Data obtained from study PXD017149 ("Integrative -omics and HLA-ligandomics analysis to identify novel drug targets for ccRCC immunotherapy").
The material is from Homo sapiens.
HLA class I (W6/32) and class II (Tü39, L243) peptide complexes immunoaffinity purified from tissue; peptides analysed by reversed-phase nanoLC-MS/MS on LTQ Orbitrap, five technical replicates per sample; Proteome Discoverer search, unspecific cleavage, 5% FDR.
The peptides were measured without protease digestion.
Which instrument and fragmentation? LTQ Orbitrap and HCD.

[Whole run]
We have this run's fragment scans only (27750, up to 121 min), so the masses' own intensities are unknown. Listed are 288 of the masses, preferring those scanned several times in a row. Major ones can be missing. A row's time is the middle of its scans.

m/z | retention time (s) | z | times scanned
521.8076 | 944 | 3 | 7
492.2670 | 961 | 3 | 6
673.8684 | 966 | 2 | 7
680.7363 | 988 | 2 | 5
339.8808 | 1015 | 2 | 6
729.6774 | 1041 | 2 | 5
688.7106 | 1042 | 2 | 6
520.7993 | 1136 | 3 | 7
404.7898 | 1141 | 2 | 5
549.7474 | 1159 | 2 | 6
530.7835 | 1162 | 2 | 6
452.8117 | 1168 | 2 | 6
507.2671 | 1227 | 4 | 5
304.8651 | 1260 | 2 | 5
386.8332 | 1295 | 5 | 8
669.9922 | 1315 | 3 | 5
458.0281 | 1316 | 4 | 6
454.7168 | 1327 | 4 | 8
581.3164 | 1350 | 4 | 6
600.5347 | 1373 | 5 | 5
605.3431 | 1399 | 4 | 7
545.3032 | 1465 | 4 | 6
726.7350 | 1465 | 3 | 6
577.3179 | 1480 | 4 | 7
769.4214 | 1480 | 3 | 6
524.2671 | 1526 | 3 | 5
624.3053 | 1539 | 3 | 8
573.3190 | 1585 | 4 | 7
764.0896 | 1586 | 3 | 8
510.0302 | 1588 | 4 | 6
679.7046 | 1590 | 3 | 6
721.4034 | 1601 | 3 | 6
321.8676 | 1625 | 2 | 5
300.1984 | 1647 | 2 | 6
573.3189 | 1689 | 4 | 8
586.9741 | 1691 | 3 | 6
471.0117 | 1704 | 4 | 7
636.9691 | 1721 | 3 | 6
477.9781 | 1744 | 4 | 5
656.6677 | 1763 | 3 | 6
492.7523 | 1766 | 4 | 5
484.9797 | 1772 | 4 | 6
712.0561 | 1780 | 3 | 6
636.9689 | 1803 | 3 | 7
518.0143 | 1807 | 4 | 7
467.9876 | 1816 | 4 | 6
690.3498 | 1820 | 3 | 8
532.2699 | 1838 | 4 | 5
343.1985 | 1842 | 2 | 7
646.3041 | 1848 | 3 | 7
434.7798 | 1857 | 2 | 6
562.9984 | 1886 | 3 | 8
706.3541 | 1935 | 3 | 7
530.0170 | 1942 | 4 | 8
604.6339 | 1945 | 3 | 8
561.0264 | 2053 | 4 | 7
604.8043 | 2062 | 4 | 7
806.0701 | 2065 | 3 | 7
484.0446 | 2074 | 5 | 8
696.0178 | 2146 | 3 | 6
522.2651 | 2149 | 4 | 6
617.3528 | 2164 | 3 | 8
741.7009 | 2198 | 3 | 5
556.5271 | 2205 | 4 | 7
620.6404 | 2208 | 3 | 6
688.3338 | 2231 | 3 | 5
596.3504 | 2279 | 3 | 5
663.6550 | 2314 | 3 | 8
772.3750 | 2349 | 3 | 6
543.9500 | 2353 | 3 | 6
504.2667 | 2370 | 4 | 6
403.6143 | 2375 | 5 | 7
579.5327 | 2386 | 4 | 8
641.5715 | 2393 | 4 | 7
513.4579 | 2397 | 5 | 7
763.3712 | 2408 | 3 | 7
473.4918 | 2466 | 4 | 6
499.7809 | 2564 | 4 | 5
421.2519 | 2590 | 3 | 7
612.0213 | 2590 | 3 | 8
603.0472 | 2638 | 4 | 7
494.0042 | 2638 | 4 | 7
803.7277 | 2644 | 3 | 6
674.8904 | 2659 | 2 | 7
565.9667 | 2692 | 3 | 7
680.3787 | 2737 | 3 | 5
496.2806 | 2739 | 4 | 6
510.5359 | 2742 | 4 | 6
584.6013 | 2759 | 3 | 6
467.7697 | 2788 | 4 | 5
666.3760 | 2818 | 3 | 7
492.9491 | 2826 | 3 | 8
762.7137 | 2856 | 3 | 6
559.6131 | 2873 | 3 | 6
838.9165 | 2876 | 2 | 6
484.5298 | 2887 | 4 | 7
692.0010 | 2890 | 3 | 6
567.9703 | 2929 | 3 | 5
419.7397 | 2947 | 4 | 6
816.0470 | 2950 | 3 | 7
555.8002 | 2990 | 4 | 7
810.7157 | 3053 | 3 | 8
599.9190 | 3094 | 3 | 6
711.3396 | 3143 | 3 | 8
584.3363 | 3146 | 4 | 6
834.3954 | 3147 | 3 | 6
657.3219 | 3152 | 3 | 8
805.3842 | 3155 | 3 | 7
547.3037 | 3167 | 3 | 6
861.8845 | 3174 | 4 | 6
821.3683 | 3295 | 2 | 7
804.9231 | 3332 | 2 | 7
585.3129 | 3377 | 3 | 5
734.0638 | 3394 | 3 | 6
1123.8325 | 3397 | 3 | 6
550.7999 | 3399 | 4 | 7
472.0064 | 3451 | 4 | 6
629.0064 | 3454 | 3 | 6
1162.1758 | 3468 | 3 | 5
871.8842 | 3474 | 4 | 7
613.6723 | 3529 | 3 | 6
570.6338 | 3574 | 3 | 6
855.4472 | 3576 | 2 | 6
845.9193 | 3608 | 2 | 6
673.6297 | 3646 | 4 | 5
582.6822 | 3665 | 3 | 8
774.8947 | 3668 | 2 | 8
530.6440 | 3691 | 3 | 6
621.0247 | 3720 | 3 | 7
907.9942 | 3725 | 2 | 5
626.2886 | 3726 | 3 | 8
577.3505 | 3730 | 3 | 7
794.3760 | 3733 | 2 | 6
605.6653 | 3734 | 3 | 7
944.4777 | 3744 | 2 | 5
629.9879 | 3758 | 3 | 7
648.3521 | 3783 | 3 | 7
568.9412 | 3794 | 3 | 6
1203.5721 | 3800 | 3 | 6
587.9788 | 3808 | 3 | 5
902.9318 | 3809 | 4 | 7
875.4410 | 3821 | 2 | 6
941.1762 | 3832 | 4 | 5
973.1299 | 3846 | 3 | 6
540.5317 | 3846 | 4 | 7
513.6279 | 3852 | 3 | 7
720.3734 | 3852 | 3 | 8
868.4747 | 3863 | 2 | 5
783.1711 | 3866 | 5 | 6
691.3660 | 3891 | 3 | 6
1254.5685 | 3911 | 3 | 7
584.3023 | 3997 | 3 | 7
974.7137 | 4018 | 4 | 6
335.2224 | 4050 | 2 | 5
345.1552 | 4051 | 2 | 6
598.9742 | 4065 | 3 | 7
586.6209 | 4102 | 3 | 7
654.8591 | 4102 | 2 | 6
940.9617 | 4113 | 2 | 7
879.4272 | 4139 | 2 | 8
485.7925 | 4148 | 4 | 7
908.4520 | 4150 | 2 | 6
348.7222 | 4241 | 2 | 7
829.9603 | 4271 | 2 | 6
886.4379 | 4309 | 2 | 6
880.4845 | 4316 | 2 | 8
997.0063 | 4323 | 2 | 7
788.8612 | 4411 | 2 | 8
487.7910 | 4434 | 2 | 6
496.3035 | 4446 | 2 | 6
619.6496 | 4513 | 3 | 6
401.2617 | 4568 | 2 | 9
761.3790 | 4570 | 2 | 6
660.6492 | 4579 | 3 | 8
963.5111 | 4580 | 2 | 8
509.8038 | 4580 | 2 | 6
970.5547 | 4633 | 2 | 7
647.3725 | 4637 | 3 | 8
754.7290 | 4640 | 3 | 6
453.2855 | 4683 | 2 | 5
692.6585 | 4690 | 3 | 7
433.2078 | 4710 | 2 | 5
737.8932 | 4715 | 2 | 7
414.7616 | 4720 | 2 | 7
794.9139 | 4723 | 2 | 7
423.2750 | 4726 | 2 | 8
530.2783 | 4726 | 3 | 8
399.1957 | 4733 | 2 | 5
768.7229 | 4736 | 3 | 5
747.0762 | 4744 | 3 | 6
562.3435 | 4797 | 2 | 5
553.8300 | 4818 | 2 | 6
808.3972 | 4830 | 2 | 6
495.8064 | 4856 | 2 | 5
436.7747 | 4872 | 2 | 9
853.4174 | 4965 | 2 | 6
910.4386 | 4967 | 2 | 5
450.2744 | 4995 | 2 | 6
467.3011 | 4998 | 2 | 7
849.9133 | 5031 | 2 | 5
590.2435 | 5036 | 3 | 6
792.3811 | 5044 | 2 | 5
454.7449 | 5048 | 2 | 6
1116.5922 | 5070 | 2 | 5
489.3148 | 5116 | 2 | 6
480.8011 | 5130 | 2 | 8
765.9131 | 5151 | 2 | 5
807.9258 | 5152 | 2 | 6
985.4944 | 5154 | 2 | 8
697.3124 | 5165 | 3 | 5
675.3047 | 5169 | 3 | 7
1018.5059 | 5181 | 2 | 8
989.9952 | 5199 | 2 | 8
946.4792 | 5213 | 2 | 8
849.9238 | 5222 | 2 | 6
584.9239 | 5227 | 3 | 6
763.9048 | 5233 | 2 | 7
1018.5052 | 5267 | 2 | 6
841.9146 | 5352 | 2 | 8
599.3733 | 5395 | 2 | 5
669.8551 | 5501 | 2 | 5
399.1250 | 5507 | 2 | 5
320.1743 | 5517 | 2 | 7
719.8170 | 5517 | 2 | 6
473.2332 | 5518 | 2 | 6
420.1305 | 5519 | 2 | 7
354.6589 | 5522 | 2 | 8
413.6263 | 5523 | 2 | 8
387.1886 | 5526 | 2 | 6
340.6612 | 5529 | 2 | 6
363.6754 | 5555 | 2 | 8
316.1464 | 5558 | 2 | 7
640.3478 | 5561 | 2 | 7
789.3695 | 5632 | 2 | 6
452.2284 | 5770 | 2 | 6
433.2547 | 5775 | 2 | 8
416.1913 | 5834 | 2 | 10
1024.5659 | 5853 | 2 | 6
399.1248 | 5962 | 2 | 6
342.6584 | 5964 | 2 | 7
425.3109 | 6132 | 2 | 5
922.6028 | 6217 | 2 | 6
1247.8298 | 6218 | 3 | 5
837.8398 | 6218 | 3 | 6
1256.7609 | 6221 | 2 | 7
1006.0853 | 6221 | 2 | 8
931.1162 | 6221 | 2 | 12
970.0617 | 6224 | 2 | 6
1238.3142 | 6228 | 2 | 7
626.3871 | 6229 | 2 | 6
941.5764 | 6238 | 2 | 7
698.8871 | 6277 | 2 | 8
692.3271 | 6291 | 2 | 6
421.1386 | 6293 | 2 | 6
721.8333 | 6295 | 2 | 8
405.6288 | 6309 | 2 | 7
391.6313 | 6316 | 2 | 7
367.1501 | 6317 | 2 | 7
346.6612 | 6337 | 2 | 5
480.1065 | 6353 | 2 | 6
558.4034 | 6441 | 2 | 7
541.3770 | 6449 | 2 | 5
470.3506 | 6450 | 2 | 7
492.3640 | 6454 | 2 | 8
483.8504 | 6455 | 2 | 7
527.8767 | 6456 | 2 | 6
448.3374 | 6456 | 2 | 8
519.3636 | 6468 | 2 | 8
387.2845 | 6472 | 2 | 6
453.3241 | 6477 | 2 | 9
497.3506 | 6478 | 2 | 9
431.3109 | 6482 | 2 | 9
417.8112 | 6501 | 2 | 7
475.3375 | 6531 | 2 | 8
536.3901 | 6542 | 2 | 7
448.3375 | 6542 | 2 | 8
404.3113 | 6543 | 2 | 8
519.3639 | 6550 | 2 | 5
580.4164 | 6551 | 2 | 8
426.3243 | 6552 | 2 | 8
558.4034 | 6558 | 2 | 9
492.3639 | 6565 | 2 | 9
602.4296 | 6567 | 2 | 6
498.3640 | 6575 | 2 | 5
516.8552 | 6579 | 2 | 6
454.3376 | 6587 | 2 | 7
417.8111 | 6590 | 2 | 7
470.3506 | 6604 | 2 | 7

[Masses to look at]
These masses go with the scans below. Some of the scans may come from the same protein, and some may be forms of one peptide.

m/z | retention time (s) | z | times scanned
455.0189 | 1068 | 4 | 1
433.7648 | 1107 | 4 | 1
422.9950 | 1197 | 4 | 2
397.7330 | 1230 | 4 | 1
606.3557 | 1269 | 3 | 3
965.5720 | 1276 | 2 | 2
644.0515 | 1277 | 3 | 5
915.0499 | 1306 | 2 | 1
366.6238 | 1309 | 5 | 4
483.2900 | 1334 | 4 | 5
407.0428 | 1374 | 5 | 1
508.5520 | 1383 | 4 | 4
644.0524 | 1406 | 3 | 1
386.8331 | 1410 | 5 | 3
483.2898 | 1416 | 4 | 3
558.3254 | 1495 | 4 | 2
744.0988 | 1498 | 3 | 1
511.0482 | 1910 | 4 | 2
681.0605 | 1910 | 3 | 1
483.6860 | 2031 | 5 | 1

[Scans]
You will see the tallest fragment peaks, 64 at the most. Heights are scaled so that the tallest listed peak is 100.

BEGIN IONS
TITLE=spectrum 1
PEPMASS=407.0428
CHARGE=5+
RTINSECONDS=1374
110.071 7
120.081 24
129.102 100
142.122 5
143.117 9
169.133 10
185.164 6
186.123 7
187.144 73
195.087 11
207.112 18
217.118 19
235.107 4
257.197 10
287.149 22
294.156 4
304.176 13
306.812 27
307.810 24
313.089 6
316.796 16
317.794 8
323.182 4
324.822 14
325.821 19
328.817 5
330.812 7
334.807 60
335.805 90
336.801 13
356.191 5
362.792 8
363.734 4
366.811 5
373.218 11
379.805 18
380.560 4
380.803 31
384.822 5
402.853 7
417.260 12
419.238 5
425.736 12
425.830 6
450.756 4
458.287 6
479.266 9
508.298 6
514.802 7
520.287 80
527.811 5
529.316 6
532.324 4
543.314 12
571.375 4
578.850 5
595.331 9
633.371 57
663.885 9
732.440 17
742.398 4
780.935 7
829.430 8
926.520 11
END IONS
Peak assignments: 217.12 = y2 +PT | 373.22 = y3 +R | 520.29 = y4 +F | 633.37 = y5 +L | 732.44 = y6 +V | 926.52 = y8 +GH | 527.81 = y9(2+) +K | 663.89 = y12(2+) +SGK | 780.94 = y14(2+) +SF | 356.19 = y3-NH3 | 187.14 = a2 | 294.16 = internal GHV | 323.18 = internal KGH | 417.26 = internal LFR | 110.07 = imm H | 120.08 = imm F
Rank 1: TIKKSFSGKKGHVLFRPT 0.99
Source protein: Inter-alpha-trypsin inhibitor heavy chain H1 (ITIH1, P19827)

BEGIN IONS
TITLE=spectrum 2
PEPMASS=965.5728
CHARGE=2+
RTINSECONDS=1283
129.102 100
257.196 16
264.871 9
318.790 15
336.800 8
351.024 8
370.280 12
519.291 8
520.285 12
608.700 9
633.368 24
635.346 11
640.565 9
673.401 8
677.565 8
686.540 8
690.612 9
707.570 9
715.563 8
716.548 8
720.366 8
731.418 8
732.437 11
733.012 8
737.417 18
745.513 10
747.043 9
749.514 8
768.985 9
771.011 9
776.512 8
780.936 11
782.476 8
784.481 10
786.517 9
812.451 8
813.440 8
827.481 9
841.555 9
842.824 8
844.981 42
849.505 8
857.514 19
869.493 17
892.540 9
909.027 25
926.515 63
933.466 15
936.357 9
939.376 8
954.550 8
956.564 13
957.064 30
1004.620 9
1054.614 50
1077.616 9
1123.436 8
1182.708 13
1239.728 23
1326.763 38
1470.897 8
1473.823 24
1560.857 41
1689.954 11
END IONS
Against scan 1, this peptide measures about 101.05 Da lighter. Shared peaks include scan 1's y4, y5, y6, y8 and y14(2+).
Peak assignments: 520.29 = y4 | 633.37 = y5 +L | 732.44 = y6 +V | 869.49 = y7 +H | 926.52 = y8 +G | 1054.61 = y9 +K | 1182.71 = y10 +K | 1239.73 = y11 +G | 1326.76 = y12 +S | 1473.82 = y13 +F | 737.42 = y13(2+) | 1560.86 = y14 +S | 780.94 = y14(2+) | 844.98 = y15(2+) +K | 909.03 = y16(2+) +K | 370.28 = b3 +IKK | 1004.62 = b9 | 857.51 = b15(2+) | 519.29 = y9-NH3(2+) | 673.40 = b6-H2O | 956.56 = prec-H2O(2+) | 957.06 = prec-NH3(2+) | 257.20 = internal KK
Rank 1: IKKSFSGKKGHVLFRPT 0.99
Source protein: Inter-alpha-trypsin inhibitor heavy chain H1 (ITIH1, P19827)

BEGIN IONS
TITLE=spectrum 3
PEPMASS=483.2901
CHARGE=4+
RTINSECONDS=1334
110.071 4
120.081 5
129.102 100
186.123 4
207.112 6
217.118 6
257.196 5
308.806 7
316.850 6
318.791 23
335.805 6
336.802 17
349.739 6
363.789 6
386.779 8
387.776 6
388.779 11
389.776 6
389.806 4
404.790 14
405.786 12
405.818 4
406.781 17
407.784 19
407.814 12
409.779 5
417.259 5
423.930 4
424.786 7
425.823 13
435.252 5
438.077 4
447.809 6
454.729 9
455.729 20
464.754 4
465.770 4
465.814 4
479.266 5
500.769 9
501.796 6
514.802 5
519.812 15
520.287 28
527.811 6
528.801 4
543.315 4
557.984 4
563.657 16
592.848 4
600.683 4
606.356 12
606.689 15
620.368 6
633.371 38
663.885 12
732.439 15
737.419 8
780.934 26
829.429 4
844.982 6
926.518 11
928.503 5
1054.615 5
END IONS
Same neutral mass as scan 2, in a different charge state. Recurring here: that scan's y4, y5, y6, y8, y9, y13(2+), y14(2+) and y15(2+).
Peak assignments: 217.12 = y2 +PT | 520.29 = y4 +FR | 633.37 = y5 +L | 732.44 = y6 +V | 435.25 = y7(2+) +H | 926.52 = y8 +G | 1054.62 = y9 +K | 527.81 = y9(2+) | 620.37 = y11(2+) +GK | 663.89 = y12(2+) +S | 737.42 = y13(2+) +F | 780.93 = y14(2+) +S | 844.98 = y15(2+) +K | 563.66 = y15(3+) | 606.36 = y16(3+) +K | 417.26 = internal LFR | 110.07 = imm H | 120.08 = imm F | 606.69 = y16(3+) M+1
Rank 1: IKKSFSGKKGHVLFRPT 0.99
Source protein: Inter-alpha-trypsin inhibitor heavy chain H1 (ITIH1, P19827)

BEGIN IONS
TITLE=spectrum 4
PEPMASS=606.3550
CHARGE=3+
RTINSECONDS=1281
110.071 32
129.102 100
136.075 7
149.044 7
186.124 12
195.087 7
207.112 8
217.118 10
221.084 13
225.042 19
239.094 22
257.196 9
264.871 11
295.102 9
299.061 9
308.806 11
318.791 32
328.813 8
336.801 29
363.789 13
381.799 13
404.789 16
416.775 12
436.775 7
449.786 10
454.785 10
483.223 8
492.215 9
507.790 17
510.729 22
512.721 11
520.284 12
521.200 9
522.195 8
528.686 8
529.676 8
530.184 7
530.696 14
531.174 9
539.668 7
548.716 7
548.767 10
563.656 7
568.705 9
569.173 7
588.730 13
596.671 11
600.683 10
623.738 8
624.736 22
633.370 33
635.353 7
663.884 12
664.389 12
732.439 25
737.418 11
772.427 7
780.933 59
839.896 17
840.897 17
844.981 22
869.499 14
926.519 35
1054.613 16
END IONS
Relative to scan 2, this peptide measures about 113.09 Da lighter. The peaks in common include that scan's y5, y6, y7, y8, y9, y13(2+), y14(2+) and y15(2+). Moved by the same mass: that scan's b3 to 257.20 (b2 here).
Peak assignments: 217.12 = y2 +PT | 520.28 = y4 +FR | 633.37 = y5 +L | 732.44 = y6 +V | 869.50 = y7 +H | 926.52 = y8 +G | 1054.61 = y9 +K | 663.88 = y12(2+) +SGK | 737.42 = y13(2+) +F | 780.93 = y14(2+) +S | 844.98 = y15(2+) +K | 563.66 = y15(3+) | 257.20 = b2 +KK | 129.10 = b2(2+) | 635.35 = b6 | 772.43 = y14-NH3(2+) | 600.68 = prec-NH3(3+) | 186.12 = internal GK | 195.09 = internal GH | 110.07 = imm H | 664.39 = y12(2+) M+1
Rank 1: KKSFSGKKGHVLFRPT 0.99
Source protein: Inter-alpha-trypsin inhibitor heavy chain H1 (ITIH1, P19827)

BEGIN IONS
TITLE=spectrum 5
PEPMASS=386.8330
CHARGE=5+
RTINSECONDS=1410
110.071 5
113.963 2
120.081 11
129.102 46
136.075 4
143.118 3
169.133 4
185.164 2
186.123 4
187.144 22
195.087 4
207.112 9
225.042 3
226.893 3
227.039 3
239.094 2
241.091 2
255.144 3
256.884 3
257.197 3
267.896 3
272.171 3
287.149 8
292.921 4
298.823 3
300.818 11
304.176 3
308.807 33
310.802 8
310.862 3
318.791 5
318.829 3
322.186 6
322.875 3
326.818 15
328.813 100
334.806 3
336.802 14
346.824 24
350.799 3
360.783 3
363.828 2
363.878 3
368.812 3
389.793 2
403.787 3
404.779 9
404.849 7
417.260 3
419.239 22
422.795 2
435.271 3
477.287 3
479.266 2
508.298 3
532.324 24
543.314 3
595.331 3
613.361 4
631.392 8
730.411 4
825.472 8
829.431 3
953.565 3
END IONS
Relative to scan 1, this peptide measures about 101.05 Da lighter. Shifted by that mass: scan 1's y3 to 272.17 (y2 here), y4 to 419.24 (y3 here), y5 to 532.32 (y4 here), y6 to 631.39 (y5 here), y8 to 825.47 (y7 here).
Peak assignments: 272.17 = y2 +RP | 419.24 = y3 +F | 532.32 = y4 +L | 631.39 = y5 +V | 825.47 = y7 +GH | 953.57 = y8 +K | 477.29 = y8(2+) | 613.36 = y11(2+) +SGK | 730.41 = y13(2+) +SF | 255.14 = y2-NH3 | 187.14 = a2 | 417.26 = internal LFR | 110.07 = imm H | 120.08 = imm F
Rank 1: TIKKSFSGKKGHVLFRP 0.99
Source protein: Inter-alpha-trypsin inhibitor heavy chain H1 (ITIH1, P19827)

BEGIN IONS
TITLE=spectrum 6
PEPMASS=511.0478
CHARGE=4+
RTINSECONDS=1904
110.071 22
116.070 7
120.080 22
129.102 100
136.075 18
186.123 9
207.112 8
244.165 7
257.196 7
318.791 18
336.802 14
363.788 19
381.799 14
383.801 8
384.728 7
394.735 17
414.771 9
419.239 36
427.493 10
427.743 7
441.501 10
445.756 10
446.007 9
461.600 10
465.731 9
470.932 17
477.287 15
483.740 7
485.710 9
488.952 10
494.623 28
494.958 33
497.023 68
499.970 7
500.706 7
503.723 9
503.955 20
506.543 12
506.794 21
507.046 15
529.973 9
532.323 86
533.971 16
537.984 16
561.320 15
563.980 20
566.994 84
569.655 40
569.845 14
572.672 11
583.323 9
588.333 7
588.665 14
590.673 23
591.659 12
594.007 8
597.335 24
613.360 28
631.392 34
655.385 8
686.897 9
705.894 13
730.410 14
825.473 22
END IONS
Relative to scan 5, the neutral mass is about 111.03 Da heavier. The peaks in common include that scan's y3, y4, y5, y7, y8(2+), y11(2+) and y13(2+).
Peak assignments: 116.07 = y1 +P | 419.24 = y3 +FR | 532.32 = y4 +L | 631.39 = y5 +V | 384.73 = y6(2+) +H | 825.47 = y7 +G | 477.29 = y8(2+) +K | 569.85 = y10(2+) +GK | 613.36 = y11(2+) +S | 686.90 = y12(2+) +F | 730.41 = y13(2+) +S | 529.97 = y14(3+) +K | 572.67 = y15(3+) +K | 705.89 = b13(2+) | 470.93 = b13(3+) | 503.96 = b14(3+) +V | 590.67 = b16(3+) +LF | 506.54 = prec-H2O(4+) | 506.79 = prec-NH3(4+) | 110.07 = imm H | 120.08 = imm F | 507.05 = prec-NH3(4+) M+1
Rank 1: [Gln->pyro-Glu]-QTIKKSFSGKKGHVLFRP 0.99
Source protein: Inter-alpha-trypsin inhibitor heavy chain H1 (ITIH1, P19827)

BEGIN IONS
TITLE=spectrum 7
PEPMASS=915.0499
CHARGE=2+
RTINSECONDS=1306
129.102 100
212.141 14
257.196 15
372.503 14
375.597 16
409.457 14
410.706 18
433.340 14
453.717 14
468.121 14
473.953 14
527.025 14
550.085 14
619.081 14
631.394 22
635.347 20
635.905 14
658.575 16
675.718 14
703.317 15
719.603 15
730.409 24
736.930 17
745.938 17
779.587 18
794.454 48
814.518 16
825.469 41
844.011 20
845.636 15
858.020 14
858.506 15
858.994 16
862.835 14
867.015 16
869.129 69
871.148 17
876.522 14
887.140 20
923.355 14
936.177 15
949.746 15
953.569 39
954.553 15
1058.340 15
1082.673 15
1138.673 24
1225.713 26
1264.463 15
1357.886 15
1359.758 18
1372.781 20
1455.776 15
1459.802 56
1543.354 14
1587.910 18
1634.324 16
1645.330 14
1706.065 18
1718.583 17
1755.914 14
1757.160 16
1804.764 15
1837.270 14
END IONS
Relative to scan 5, this peptide measures about 101.04 Da lighter. Recurring here: scan 5's y5, y7, y8 and y13(2+).
Peak assignments: 631.39 = y5 | 825.47 = y7 +GH | 953.57 = y8 +K | 1138.67 = y10 +GK | 1225.71 = y11 +S | 1372.78 = y12 +F | 1459.80 = y13 +S | 730.41 = y13(2+) | 1587.91 = y14 +K | 794.45 = y14(2+) | 858.51 = y15(2+) +K | 876.52 = b8
Rank 1: IKKSFSGKKGHVLFRP 0.99
Source protein: Inter-alpha-trypsin inhibitor heavy chain H1 (ITIH1, P19827)

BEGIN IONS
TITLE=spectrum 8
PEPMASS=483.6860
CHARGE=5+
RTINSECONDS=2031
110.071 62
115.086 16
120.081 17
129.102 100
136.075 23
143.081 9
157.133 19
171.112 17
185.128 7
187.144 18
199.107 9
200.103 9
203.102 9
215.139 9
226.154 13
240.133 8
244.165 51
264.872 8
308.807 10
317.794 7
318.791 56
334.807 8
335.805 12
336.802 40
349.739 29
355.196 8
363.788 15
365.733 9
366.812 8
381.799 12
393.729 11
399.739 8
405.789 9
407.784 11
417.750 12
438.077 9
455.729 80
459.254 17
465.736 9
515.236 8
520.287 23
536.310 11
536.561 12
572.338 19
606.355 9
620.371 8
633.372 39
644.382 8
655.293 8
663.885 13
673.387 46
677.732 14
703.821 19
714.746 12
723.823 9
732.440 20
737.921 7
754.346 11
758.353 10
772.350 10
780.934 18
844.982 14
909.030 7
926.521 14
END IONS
Compared with scan 1, the neutral mass is about 383.22 Da heavier. Recurring here: that scan's y4, y5, y6, y8, y12(2+) and y14(2+).
Peak assignments: 520.29 = y4 | 633.37 = y5 +L | 732.44 = y6 +V | 926.52 = y8 +GH | 620.37 = y11(2+) +GKK | 663.89 = y12(2+) +S | 780.93 = y14(2+) +SF | 844.98 = y15(2+) +K | 909.03 = y16(2+) +K | 606.36 = y16(3+) | 677.73 = y18(3+) +TI | 185.13 = b2 +LA | 199.11 = y2-H2O | 536.31 = b10-NH3(2+) | 157.13 = a2 | 110.07 = imm H | 120.08 = imm F
Rank 1: LAAQTIKKSFSGKKGHVLFRPT 0.99
Source protein: Inter-alpha-trypsin inhibitor heavy chain H1 (ITIH1, P19827)

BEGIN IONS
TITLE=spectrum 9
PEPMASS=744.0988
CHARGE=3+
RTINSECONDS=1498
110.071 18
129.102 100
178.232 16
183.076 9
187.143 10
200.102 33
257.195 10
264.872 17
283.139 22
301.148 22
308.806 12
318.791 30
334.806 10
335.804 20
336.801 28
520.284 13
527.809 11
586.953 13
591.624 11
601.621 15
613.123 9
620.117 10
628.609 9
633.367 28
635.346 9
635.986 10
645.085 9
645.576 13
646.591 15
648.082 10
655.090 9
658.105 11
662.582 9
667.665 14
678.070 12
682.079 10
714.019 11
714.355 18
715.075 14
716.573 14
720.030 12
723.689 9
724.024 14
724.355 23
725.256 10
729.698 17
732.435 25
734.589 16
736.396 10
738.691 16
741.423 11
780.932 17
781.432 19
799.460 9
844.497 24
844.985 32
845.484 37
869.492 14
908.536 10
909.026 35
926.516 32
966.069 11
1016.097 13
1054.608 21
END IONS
Relative to scan 8, the neutral mass is about 184.12 Da lighter. Recurring here: scan 8's y4, y5, y6, y8, y14(2+), y15(2+) and y16(2+).
Peak assignments: 520.28 = y4 | 633.37 = y5 +L | 732.44 = y6 +V | 869.49 = y7 +H | 926.52 = y8 +G | 1054.61 = y9 +K | 527.81 = y9(2+) | 780.93 = y14(2+) | 844.99 = y15(2+) +K | 909.03 = y16(2+) +K | 1016.10 = y18(2+) +TI | 200.10 = b2 +AQ | 301.15 = b3 +T | 799.46 = b15(2+) | 183.08 = b2-NH3 | 283.14 = b3-H2O | 110.07 = imm H | 781.43 = y14(2+) M+1 | 845.48 = y15(2+) M+1
Rank 1: AQTIKKSFSGKKGHVLFRPT 0.99
Source protein: Inter-alpha-trypsin inhibitor heavy chain H1 (ITIH1, P19827)

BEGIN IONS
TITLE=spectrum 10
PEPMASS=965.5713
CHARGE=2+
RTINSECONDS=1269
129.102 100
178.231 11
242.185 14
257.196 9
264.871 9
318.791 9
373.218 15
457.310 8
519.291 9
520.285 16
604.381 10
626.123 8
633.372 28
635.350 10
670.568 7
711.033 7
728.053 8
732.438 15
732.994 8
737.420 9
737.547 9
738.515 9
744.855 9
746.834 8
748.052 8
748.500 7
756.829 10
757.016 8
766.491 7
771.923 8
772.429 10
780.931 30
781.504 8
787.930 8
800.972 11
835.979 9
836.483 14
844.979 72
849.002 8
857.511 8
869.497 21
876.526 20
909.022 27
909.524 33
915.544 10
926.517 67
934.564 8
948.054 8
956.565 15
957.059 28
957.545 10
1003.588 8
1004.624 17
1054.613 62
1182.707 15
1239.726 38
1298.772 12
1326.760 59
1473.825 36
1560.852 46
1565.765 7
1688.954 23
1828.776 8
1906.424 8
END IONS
Same precursor as scan 2 and at about the same time. The peaks in common include that scan's y11, y12, y13, y13(2+), y14, y14(2+), y15(2+) and y16(2+).
Peak assignments: 373.22 = y3 +RPT | 520.29 = y4 +F | 633.37 = y5 +L | 732.44 = y6 +V | 869.50 = y7 +H | 926.52 = y8 +G | 1054.61 = y9 +K | 1182.71 = y10 +K | 1239.73 = y11 +G | 1326.76 = y12 +S | 1473.83 = y13 +F | 737.42 = y13(2+) | 1560.85 = y14 +S | 780.93 = y14(2+) | 1688.95 = y15 +K | 844.98 = y15(2+) | 909.02 = y16(2+) +K | 242.19 = b2 +IK | 457.31 = b4 +KS | 604.38 = b5 +F | 876.53 = b8 +SGK | 1004.62 = b9 +K | 857.51 = b15(2+) | 519.29 = y9-NH3(2+) | 771.92 = y14-H2O(2+) | 835.98 = y15-H2O(2+) | 849.00 = b15-NH3(2+) | 956.57 = prec-H2O(2+) | 957.06 = prec-NH3(2+) | 257.20 = internal KK | 772.43 = y14-H2O(2+) M+1 | 836.48 = y15-H2O(2+) M+1 | 909.52 = y16(2+) M+1
Rank 1: IKKSFSGKKGHVLFRPT 0.99
Source protein: Inter-alpha-trypsin inhibitor heavy chain H1 (ITIH1, P19827)

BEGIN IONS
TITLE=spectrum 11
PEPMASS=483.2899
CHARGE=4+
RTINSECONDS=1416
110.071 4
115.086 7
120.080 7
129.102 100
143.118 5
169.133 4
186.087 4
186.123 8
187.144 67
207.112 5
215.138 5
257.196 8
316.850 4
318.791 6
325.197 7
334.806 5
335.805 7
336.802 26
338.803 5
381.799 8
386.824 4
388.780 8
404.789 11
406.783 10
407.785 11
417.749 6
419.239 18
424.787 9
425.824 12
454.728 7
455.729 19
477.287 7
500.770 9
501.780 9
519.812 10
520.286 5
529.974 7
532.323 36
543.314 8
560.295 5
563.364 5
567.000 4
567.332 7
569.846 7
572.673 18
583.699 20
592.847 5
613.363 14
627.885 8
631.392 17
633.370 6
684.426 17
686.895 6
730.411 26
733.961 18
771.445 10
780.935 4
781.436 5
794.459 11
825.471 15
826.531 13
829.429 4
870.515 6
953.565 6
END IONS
Same neutral mass as scan 5, at another charge and at about the same time. Recurring here: that scan's y3, y4, y5, y7, y8, y8(2+), y11(2+) and y13(2+).
Peak assignments: 419.24 = y3 +FRP | 532.32 = y4 +L | 631.39 = y5 +V | 825.47 = y7 +GH | 953.57 = y8 +K | 477.29 = y8(2+) | 569.85 = y10(2+) +GK | 613.36 = y11(2+) +S | 686.90 = y12(2+) +F | 730.41 = y13(2+) +S | 794.46 = y14(2+) +K | 529.97 = y14(3+) | 572.67 = y15(3+) +K | 215.14 = b2 +TI | 187.14 = a2 | 110.07 = imm H | 120.08 = imm F
Rank 1: TIKKSFSGKKGHVLFRP 0.99
Source protein: Inter-alpha-trypsin inhibitor heavy chain H1 (ITIH1, P19827)

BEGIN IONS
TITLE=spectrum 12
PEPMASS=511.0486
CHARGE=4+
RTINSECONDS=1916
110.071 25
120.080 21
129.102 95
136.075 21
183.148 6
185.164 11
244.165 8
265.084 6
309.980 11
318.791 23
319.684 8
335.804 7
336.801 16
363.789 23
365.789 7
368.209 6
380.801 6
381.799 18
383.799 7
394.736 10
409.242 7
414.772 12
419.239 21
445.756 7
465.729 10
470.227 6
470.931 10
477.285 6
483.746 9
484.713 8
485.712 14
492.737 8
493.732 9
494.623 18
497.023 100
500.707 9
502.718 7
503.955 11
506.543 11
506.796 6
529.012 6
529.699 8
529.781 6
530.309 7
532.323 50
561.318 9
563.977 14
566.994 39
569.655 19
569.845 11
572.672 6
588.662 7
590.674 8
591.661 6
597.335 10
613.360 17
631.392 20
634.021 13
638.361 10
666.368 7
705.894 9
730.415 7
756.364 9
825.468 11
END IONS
The same precursor as scan 6 and at about the same time. Recurring here: scan 6's y4, y5, y7, y8(2+), y10(2+), y11(2+), y13(2+) and y15(3+).
Peak assignments: 419.24 = y3 +FRP | 532.32 = y4 +L | 631.39 = y5 +V | 825.47 = y7 +GH | 477.29 = y8(2+) +K | 569.85 = y10(2+) +GK | 613.36 = y11(2+) +S | 409.24 = y11(3+) | 730.42 = y13(2+) +SF | 572.67 = y15(3+) +KK | 705.89 = b13(2+) | 470.93 = b13(3+) | 503.96 = b14(3+) +V | 590.67 = b16(3+) +LF | 506.54 = prec-H2O(4+) | 110.07 = imm H | 120.08 = imm F | 506.80 = prec-H2O(4+) M+1
Rank 1: [Gln->pyro-Glu]-QTIKKSFSGKKGHVLFRP 0.99
Source protein: Inter-alpha-trypsin inhibitor heavy chain H1 (ITIH1, P19827)

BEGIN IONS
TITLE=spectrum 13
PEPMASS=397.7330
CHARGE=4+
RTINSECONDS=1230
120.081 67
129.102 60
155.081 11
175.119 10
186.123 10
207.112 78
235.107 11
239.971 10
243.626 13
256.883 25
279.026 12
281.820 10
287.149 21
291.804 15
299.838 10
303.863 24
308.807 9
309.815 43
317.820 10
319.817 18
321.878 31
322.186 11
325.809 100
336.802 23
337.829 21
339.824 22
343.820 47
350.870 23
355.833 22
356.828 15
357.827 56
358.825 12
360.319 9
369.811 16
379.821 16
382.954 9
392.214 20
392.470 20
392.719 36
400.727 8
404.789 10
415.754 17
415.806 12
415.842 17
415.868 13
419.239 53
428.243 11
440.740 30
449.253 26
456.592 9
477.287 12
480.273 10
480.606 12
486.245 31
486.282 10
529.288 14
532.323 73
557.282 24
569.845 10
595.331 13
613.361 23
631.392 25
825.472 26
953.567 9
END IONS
Relative to scan 7, this peptide measures about 241.18 Da lighter. Recurring here: that scan's y5, y7 and y8.
Peak assignments: 419.24 = y3 +FRP | 532.32 = y4 +L | 631.39 = y5 +V | 825.47 = y7 +GH | 953.57 = y8 +K | 477.29 = y8(2+) | 569.85 = y10(2+) +GK | 613.36 = y11(2+) +S | 120.08 = imm F
Rank 1: KSFSGKKGHVLFRP 0.99
Source protein: Inter-alpha-trypsin inhibitor heavy chain H1 (ITIH1, P19827)

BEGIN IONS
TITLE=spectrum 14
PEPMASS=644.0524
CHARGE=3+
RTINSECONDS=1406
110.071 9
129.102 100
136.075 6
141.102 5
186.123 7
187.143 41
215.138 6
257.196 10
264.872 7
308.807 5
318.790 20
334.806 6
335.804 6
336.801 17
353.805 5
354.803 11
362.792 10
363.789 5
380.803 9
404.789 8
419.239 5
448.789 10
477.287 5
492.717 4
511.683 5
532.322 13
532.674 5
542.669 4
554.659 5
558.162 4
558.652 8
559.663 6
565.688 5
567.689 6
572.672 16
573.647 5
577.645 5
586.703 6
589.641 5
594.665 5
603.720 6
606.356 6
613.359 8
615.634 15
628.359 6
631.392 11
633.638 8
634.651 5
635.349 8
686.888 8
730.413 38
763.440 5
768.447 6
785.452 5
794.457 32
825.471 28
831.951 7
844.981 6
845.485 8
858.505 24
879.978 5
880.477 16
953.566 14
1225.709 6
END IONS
Same neutral mass as scan 11, at another charge and at about the same time. The peaks in common include scan 11's y7, y8, y8(2+), y11(2+), y12(2+), y13(2+), y14(2+) and y15(3+).
Peak assignments: 419.24 = y3 +FRP | 532.32 = y4 +L | 631.39 = y5 +V | 768.45 = y6 +H | 825.47 = y7 +G | 953.57 = y8 +K | 477.29 = y8(2+) | 1225.71 = y11 +SGK | 613.36 = y11(2+) | 686.89 = y12(2+) +F | 730.41 = y13(2+) +S | 794.46 = y14(2+) +K | 858.51 = y15(2+) +K | 572.67 = y15(3+) | 215.14 = b2 +TI | 785.45 = y14-H2O(2+) | 187.14 = a2 | 110.07 = imm H
Rank 1: TIKKSFSGKKGHVLFRP 0.99
Source protein: Inter-alpha-trypsin inhibitor heavy chain H1 (ITIH1, P19827)

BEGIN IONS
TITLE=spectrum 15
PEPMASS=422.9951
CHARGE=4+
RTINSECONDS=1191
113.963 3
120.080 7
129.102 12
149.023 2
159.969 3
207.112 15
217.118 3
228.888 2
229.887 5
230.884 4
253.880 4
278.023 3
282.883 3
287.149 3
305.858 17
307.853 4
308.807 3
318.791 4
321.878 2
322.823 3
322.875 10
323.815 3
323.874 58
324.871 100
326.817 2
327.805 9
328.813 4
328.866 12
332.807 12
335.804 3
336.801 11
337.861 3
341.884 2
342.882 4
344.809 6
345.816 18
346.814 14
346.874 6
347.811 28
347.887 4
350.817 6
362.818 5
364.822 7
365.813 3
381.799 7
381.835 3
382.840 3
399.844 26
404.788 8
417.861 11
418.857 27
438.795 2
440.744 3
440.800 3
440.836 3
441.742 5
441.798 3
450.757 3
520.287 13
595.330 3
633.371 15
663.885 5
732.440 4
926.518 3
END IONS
Against scan 13, this peptide measures about 101.05 Da heavier. Moved by the same mass, divided by the ion's charge: that scan's y3 to 520.29 (y4 here), y4 to 633.37 (y5 here), y5 to 732.44 (y6 here), y7 to 926.52 (y8 here), y11(2+) to 663.89 (y12(2+) here).
Peak assignments: 217.12 = y2 +PT | 520.29 = y4 +FR | 633.37 = y5 +L | 732.44 = y6 +V | 926.52 = y8 +GH | 663.89 = y12(2+) | 120.08 = imm F
Rank 1: KSFSGKKGHVLFRPT 0.90
Source protein: Inter-alpha-trypsin inhibitor heavy chain H1 (ITIH1, P19827)

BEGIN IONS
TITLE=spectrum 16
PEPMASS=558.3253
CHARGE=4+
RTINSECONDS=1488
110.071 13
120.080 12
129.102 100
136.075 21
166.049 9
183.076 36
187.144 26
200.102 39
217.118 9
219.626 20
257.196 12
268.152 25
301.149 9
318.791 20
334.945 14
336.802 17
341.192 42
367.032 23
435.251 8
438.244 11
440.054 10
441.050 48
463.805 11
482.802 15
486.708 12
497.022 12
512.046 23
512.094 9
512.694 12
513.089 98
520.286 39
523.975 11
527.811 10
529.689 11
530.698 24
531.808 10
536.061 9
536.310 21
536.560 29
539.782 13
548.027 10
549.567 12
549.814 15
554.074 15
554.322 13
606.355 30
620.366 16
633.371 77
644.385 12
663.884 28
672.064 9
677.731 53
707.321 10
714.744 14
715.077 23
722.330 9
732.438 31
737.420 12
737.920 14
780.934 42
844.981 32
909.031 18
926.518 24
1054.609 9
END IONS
The same neutral mass as scan 9, in a different charge state and at about the same time. Shared peaks include scan 9's y5, y6, y8, y9, y9(2+), y14(2+), y15(2+) and y16(2+).
Peak assignments: 217.12 = y2 +PT | 520.29 = y4 +FR | 633.37 = y5 +L | 732.44 = y6 +V | 435.25 = y7(2+) +H | 926.52 = y8 +G | 1054.61 = y9 +K | 527.81 = y9(2+) | 620.37 = y11(2+) +GK | 663.88 = y12(2+) +S | 737.42 = y13(2+) +F | 780.93 = y14(2+) +S | 844.98 = y15(2+) +K | 909.03 = y16(2+) +K | 606.36 = y16(3+) | 677.73 = y18(3+) +TI | 200.10 = b2 +AQ | 301.15 = b3 +T | 672.06 = b18(3+) | 183.08 = b2-NH3 | 257.20 = internal KK | 110.07 = imm H | 120.08 = imm F | 737.92 = y13(2+) M+1
Rank 1: AQTIKKSFSGKKGHVLFRPT 0.99
Source protein: Inter-alpha-trypsin inhibitor heavy chain H1 (ITIH1, P19827)

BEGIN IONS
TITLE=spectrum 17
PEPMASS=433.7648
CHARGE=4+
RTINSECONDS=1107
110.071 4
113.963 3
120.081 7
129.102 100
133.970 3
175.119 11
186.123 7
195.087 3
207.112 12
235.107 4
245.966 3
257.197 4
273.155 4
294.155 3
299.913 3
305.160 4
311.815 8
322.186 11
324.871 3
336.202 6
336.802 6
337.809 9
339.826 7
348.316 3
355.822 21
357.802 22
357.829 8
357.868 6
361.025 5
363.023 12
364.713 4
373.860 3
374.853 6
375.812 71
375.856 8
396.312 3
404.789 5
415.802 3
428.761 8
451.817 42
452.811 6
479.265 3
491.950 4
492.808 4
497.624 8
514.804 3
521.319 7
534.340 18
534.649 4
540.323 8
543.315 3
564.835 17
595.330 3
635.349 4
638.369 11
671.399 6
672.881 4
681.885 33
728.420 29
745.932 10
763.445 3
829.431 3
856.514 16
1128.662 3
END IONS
Compared with scan 7, the neutral mass is about 97.06 Da lighter. Shifted by that mass, divided by the ion's charge: that scan's y5 to 534.34 (y4 here), y7 to 728.42 (y6 here), y8 to 856.51 (y7 here), y11 to 1128.66 (y10 here), y13(2+) to 681.89 (y12(2+) here).
Peak assignments: 175.12 = y1 +R | 322.19 = y2 +F | 534.34 = y4 +VL | 671.40 = y5 +H | 336.20 = y5(2+) | 728.42 = y6 +G | 364.71 = y6(2+) | 856.51 = y7 +K | 428.76 = y7(2+) | 492.81 = y8(2+) +K | 521.32 = y9(2+) +G | 1128.66 = y10 +S | 564.84 = y10(2+) | 638.37 = y11(2+) +F | 681.89 = y12(2+) +S | 745.93 = y13(2+) +K | 497.62 = y13(3+) | 540.32 = y14(3+) +K | 305.16 = y2-NH3 | 672.88 = y12-H2O(2+) | 273.16 = internal SGK | 294.16 = internal GHV | 110.07 = imm H | 120.08 = imm F
Rank 1: IKKSFSGKKGHVLFR 0.99
Source protein: Inter-alpha-trypsin inhibitor heavy chain H1 (ITIH1, P19827)

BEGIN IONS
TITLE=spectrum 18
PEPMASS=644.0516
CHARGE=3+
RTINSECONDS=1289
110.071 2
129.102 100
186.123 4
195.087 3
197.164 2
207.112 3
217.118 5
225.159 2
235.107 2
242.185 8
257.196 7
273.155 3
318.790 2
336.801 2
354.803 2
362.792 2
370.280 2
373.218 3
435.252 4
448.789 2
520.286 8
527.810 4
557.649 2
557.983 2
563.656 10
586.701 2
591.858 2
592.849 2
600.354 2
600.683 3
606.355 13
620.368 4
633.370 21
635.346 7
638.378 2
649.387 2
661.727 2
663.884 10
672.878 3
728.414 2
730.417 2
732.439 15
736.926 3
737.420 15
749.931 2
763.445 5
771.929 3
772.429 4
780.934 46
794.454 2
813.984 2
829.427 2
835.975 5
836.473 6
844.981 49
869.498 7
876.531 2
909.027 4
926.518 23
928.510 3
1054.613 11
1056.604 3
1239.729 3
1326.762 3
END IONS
The same neutral mass as scan 3, in a different charge state. Recurring here: that scan's y9(2+), y11(2+), y12(2+), y13(2+), y14(2+), y15(2+), y15(3+) and y16(3+).
Peak assignments: 217.12 = y2 +PT | 373.22 = y3 +R | 520.29 = y4 +F | 633.37 = y5 +L | 732.44 = y6 +V | 869.50 = y7 +H | 435.25 = y7(2+) | 926.52 = y8 +G | 1054.61 = y9 +K | 527.81 = y9(2+) | 591.86 = y10(2+) +K | 1239.73 = y11 +G | 620.37 = y11(2+) | 1326.76 = y12 +S | 663.88 = y12(2+) | 737.42 = y13(2+) +F | 780.93 = y14(2+) +S | 844.98 = y15(2+) +K | 563.66 = y15(3+) | 909.03 = y16(2+) +K | 606.36 = y16(3+) | 242.19 = b2 +IK | 370.28 = b3 +K | 876.53 = b8 | 649.39 = b12(2+) | 728.41 = y13-H2O(2+) | 771.93 = y14-H2O(2+) | 835.98 = y15-H2O(2+) | 836.47 = y15-NH3(2+) | 225.16 = b2-NH3 | 730.42 = b7-H2O | 638.38 = prec-NH3(3+) | 186.12 = internal GK | 195.09 = internal GH | 207.11 = internal SF-CO | 235.11 = internal SF | 257.20 = internal KK | 273.16 = internal SGK | 110.07 = imm H | 772.43 = y14-H2O(2+) M+1
Rank 1: IKKSFSGKKGHVLFRPT 0.99
Source protein: Inter-alpha-trypsin inhibitor heavy chain H1 (ITIH1, P19827)

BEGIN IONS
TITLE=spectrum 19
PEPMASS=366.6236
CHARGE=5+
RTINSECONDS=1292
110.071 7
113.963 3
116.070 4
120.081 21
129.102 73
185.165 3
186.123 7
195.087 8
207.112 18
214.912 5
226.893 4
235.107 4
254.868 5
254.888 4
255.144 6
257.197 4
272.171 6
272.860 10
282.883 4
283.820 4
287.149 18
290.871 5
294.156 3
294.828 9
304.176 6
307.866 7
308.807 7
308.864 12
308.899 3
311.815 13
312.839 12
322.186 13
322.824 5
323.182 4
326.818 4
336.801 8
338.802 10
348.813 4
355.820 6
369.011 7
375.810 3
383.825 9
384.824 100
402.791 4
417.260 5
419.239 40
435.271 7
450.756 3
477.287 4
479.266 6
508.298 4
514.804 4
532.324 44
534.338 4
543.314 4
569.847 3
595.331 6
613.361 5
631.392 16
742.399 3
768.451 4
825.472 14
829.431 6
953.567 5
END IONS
The same neutral mass as scan 7, at another charge and at about the same time. Recurring here: scan 7's y5, y7 and y8.
Peak assignments: 116.07 = y1 +P | 272.17 = y2 +R | 419.24 = y3 +F | 532.32 = y4 +L | 631.39 = y5 +V | 768.45 = y6 +H | 825.47 = y7 +G | 953.57 = y8 +K | 477.29 = y8(2+) | 569.85 = y10(2+) +GK | 613.36 = y11(2+) +S | 255.14 = y2-NH3 | 294.16 = internal GHV | 323.18 = internal KGH | 417.26 = internal LFR | 110.07 = imm H | 120.08 = imm F
Rank 1: IKKSFSGKKGHVLFRP 0.99
Source protein: Inter-alpha-trypsin inhibitor heavy chain H1 (ITIH1, P19827)

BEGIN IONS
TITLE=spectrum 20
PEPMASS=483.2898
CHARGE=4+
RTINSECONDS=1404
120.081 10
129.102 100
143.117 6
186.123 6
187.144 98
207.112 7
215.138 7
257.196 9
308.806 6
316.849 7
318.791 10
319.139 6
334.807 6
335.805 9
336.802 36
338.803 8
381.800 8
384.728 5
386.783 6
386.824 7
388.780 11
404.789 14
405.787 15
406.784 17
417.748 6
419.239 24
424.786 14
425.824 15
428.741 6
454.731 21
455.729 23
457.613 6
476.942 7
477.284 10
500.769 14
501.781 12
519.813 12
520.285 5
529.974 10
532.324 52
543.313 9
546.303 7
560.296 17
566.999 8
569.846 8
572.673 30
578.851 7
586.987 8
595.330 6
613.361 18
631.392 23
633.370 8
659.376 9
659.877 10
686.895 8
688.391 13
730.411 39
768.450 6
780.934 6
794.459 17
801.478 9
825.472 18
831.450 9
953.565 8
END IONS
The same precursor as scan 11 and at about the same time. The peaks in common include that scan's y8(2+), y10(2+), y11(2+), y12(2+), y13(2+), y14(2+), y14(3+) and y15(3+).
Peak assignments: 419.24 = y3 +FRP | 532.32 = y4 +L | 631.39 = y5 +V | 768.45 = y6 +H | 384.73 = y6(2+) | 825.47 = y7 +G | 953.57 = y8 +K | 477.28 = y8(2+) | 569.85 = y10(2+) +GK | 613.36 = y11(2+) +S | 686.90 = y12(2+) +F | 730.41 = y13(2+) +S | 794.46 = y14(2+) +K | 529.97 = y14(3+) | 572.67 = y15(3+) +K | 215.14 = b2 +TI | 187.14 = a2 | 186.12 = internal GK | 257.20 = internal KK | 120.08 = imm F
Rank 1: TIKKSFSGKKGHVLFRP 0.99
Source protein: Inter-alpha-trypsin inhibitor heavy chain H1 (ITIH1, P19827)

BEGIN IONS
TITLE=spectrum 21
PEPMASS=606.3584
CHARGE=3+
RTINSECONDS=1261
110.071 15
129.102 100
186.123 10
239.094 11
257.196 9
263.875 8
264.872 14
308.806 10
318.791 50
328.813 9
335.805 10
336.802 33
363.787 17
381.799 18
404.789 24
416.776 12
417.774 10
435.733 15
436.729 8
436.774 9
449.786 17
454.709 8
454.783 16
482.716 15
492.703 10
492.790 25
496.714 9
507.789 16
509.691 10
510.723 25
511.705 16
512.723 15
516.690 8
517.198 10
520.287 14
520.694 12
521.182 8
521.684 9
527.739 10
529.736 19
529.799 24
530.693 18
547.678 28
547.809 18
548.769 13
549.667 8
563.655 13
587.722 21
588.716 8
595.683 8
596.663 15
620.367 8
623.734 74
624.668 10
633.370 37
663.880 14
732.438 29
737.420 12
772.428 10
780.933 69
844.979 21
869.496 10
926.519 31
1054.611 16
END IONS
The same precursor as scan 4 and at about the same time. The peaks in common include scan 4's y7, y8, y9, y12(2+), y13(2+), y14(2+), y15(2+) and y15(3+).
Peak assignments: 520.29 = y4 | 633.37 = y5 +L | 732.44 = y6 +V | 869.50 = y7 +H | 926.52 = y8 +G | 1054.61 = y9 +K | 620.37 = y11(2+) +GK | 663.88 = y12(2+) +S | 737.42 = y13(2+) +F | 780.93 = y14(2+) +S | 844.98 = y15(2+) +K | 563.66 = y15(3+) | 257.20 = b2 +KK | 129.10 = b2(2+) | 110.07 = imm H
Rank 1: KKSFSGKKGHVLFRPT 0.99
Source protein: Inter-alpha-trypsin inhibitor heavy chain H1 (ITIH1, P19827)

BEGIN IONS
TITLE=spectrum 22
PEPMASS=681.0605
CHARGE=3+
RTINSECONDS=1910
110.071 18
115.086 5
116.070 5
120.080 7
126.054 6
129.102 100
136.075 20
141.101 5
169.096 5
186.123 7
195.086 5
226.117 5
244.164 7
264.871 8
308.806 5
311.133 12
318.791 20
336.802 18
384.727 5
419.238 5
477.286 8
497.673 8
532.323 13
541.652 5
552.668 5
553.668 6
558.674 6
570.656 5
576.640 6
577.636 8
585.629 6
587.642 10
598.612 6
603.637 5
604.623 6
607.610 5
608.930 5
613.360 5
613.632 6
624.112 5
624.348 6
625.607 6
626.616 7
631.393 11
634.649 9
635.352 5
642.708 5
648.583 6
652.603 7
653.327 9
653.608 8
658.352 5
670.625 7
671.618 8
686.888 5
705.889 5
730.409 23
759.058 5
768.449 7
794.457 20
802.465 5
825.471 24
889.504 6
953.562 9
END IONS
Same neutral mass as scan 6, in a different charge state and at about the same time. Shared peaks include that scan's y4, y5, y6(2+), y7, y8(2+), y11(2+), y12(2+) and y13(2+).
Peak assignments: 116.07 = y1 +P | 419.24 = y3 +FR | 532.32 = y4 +L | 631.39 = y5 +V | 768.45 = y6 +H | 384.73 = y6(2+) | 825.47 = y7 +G | 953.56 = y8 +K | 477.29 = y8(2+) | 613.36 = y11(2+) +SGK | 686.89 = y12(2+) +F | 730.41 = y13(2+) +S | 794.46 = y14(2+) +K | 705.89 = b13(2+) | 110.07 = imm H | 120.08 = imm F
Rank 1: [Gln->pyro-Glu]-QTIKKSFSGKKGHVLFRP 0.99
Source protein: Inter-alpha-trypsin inhibitor heavy chain H1 (ITIH1, P19827)

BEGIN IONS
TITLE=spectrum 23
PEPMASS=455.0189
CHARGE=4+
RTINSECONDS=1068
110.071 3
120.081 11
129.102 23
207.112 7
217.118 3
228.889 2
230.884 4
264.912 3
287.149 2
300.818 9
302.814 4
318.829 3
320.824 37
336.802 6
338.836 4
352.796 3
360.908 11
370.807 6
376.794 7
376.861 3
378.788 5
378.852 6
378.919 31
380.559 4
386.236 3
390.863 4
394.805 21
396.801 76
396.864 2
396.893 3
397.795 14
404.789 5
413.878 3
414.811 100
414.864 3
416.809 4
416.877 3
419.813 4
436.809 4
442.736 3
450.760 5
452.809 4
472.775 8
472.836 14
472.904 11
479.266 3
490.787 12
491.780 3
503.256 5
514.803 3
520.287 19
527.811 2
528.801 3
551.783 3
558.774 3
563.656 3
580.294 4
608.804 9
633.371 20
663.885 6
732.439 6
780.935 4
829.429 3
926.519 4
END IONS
Same neutral mass as scan 4, at another charge, but 4 min earlier. Recurring here: that scan's y2, y4, y5, y6, y8, y12(2+), y14(2+) and y15(3+).
Peak assignments: 217.12 = y2 +PT | 520.29 = y4 +FR | 633.37 = y5 +L | 732.44 = y6 +V | 926.52 = y8 +GH | 527.81 = y9(2+) +K | 663.89 = y12(2+) +SGK | 780.94 = y14(2+) +SF | 563.66 = y15(3+) +K | 129.10 = b2(2+) +KK | 503.26 = y4-NH3 | 450.76 = prec-NH3(4+) | 110.07 = imm H | 120.08 = imm F
Rank 1: KKSFSGKKGHVLFRPT 0.99
Source protein: Inter-alpha-trypsin inhibitor heavy chain H1 (ITIH1, P19827)

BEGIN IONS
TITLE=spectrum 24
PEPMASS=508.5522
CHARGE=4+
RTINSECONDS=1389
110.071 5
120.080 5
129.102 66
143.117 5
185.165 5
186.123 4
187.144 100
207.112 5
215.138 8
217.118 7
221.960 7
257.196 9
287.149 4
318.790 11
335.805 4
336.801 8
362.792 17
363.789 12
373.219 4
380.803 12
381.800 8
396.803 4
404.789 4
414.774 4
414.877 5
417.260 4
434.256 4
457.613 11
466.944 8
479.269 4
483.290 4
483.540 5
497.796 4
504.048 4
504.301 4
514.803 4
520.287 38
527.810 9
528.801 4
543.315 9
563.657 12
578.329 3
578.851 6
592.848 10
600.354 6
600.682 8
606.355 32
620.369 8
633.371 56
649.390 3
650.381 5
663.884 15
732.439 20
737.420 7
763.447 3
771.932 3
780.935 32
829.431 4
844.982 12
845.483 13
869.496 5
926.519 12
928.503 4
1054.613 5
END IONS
Same neutral mass as scan 1, in a different charge state and at about the same time. Recurring here: scan 1's y3, y4, y5, y6, y8, y9(2+), y12(2+) and y14(2+).
Peak assignments: 217.12 = y2 +PT | 373.22 = y3 +R | 520.29 = y4 +F | 633.37 = y5 +L | 732.44 = y6 +V | 869.50 = y7 +H | 926.52 = y8 +G | 1054.61 = y9 +K | 527.81 = y9(2+) | 620.37 = y11(2+) +GK | 663.88 = y12(2+) +S | 737.42 = y13(2+) +F | 780.94 = y14(2+) +S | 844.98 = y15(2+) +K | 563.66 = y15(3+) | 606.36 = y16(3+) +K | 483.29 = y17(4+) +I | 215.14 = b2 +TI | 650.38 = b12(2+) | 466.94 = b13(3+) +V | 771.93 = y14-H2O(2+) | 187.14 = a2 | 504.05 = prec-H2O(4+) | 186.12 = internal GK | 257.20 = internal KK | 417.26 = internal LFR | 110.07 = imm H | 120.08 = imm F | 483.54 = y17(4+) M+1 | 504.30 = prec-H2O(4+) M+1 | 845.48 = y15(2+) M+1
Rank 1: TIKKSFSGKKGHVLFRPT 0.99
Source protein: Inter-alpha-trypsin inhibitor heavy chain H1 (ITIH1, P19827)

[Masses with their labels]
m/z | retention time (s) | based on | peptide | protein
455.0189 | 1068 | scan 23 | KKSFSGKKGHVLFRPT | ITIH1
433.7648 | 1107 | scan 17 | IKKSFSGKKGHVLFR | ITIH1
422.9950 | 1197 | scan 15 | KSFSGKKGHVLFRPT | ITIH1
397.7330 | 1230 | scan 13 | KSFSGKKGHVLFRP | ITIH1
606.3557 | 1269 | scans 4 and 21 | KKSFSGKKGHVLFRPT | ITIH1
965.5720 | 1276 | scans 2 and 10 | IKKSFSGKKGHVLFRPT | ITIH1
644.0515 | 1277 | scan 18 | IKKSFSGKKGHVLFRPT | ITIH1
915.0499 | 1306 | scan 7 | IKKSFSGKKGHVLFRP | ITIH1
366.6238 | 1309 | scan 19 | IKKSFSGKKGHVLFRP | ITIH1
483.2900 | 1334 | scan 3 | IKKSFSGKKGHVLFRPT | ITIH1
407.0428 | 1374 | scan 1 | TIKKSFSGKKGHVLFRPT | ITIH1
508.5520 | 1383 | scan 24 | TIKKSFSGKKGHVLFRPT | ITIH1
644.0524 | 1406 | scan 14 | TIKKSFSGKKGHVLFRP | ITIH1
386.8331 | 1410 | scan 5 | TIKKSFSGKKGHVLFRP | ITIH1
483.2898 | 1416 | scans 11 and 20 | TIKKSFSGKKGHVLFRP | ITIH1
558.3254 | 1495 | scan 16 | AQTIKKSFSGKKGHVLFRPT | ITIH1
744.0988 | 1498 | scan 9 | AQTIKKSFSGKKGHVLFRPT | ITIH1
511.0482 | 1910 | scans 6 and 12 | [Gln->pyro-Glu]-QTIKKSFSGKKGHVLFRP | ITIH1
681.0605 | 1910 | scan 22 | [Gln->pyro-Glu]-QTIKKSFSGKKGHVLFRP | ITIH1
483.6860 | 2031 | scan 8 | LAAQTIKKSFSGKKGHVLFRPT | ITIH1

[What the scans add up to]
- Scans 1, 2, 3, 4, 5, 6, 7, 8, 9, 10, 11, 12, 13, 14, 15, 16, 17, 18, 19, 20, 21, 22, 23 and 24: 11 peptides of Inter-alpha-trypsin inhibitor heavy chain H1 (ITIH1, P19827). These scans cover residues 216-237 of its 911 residues.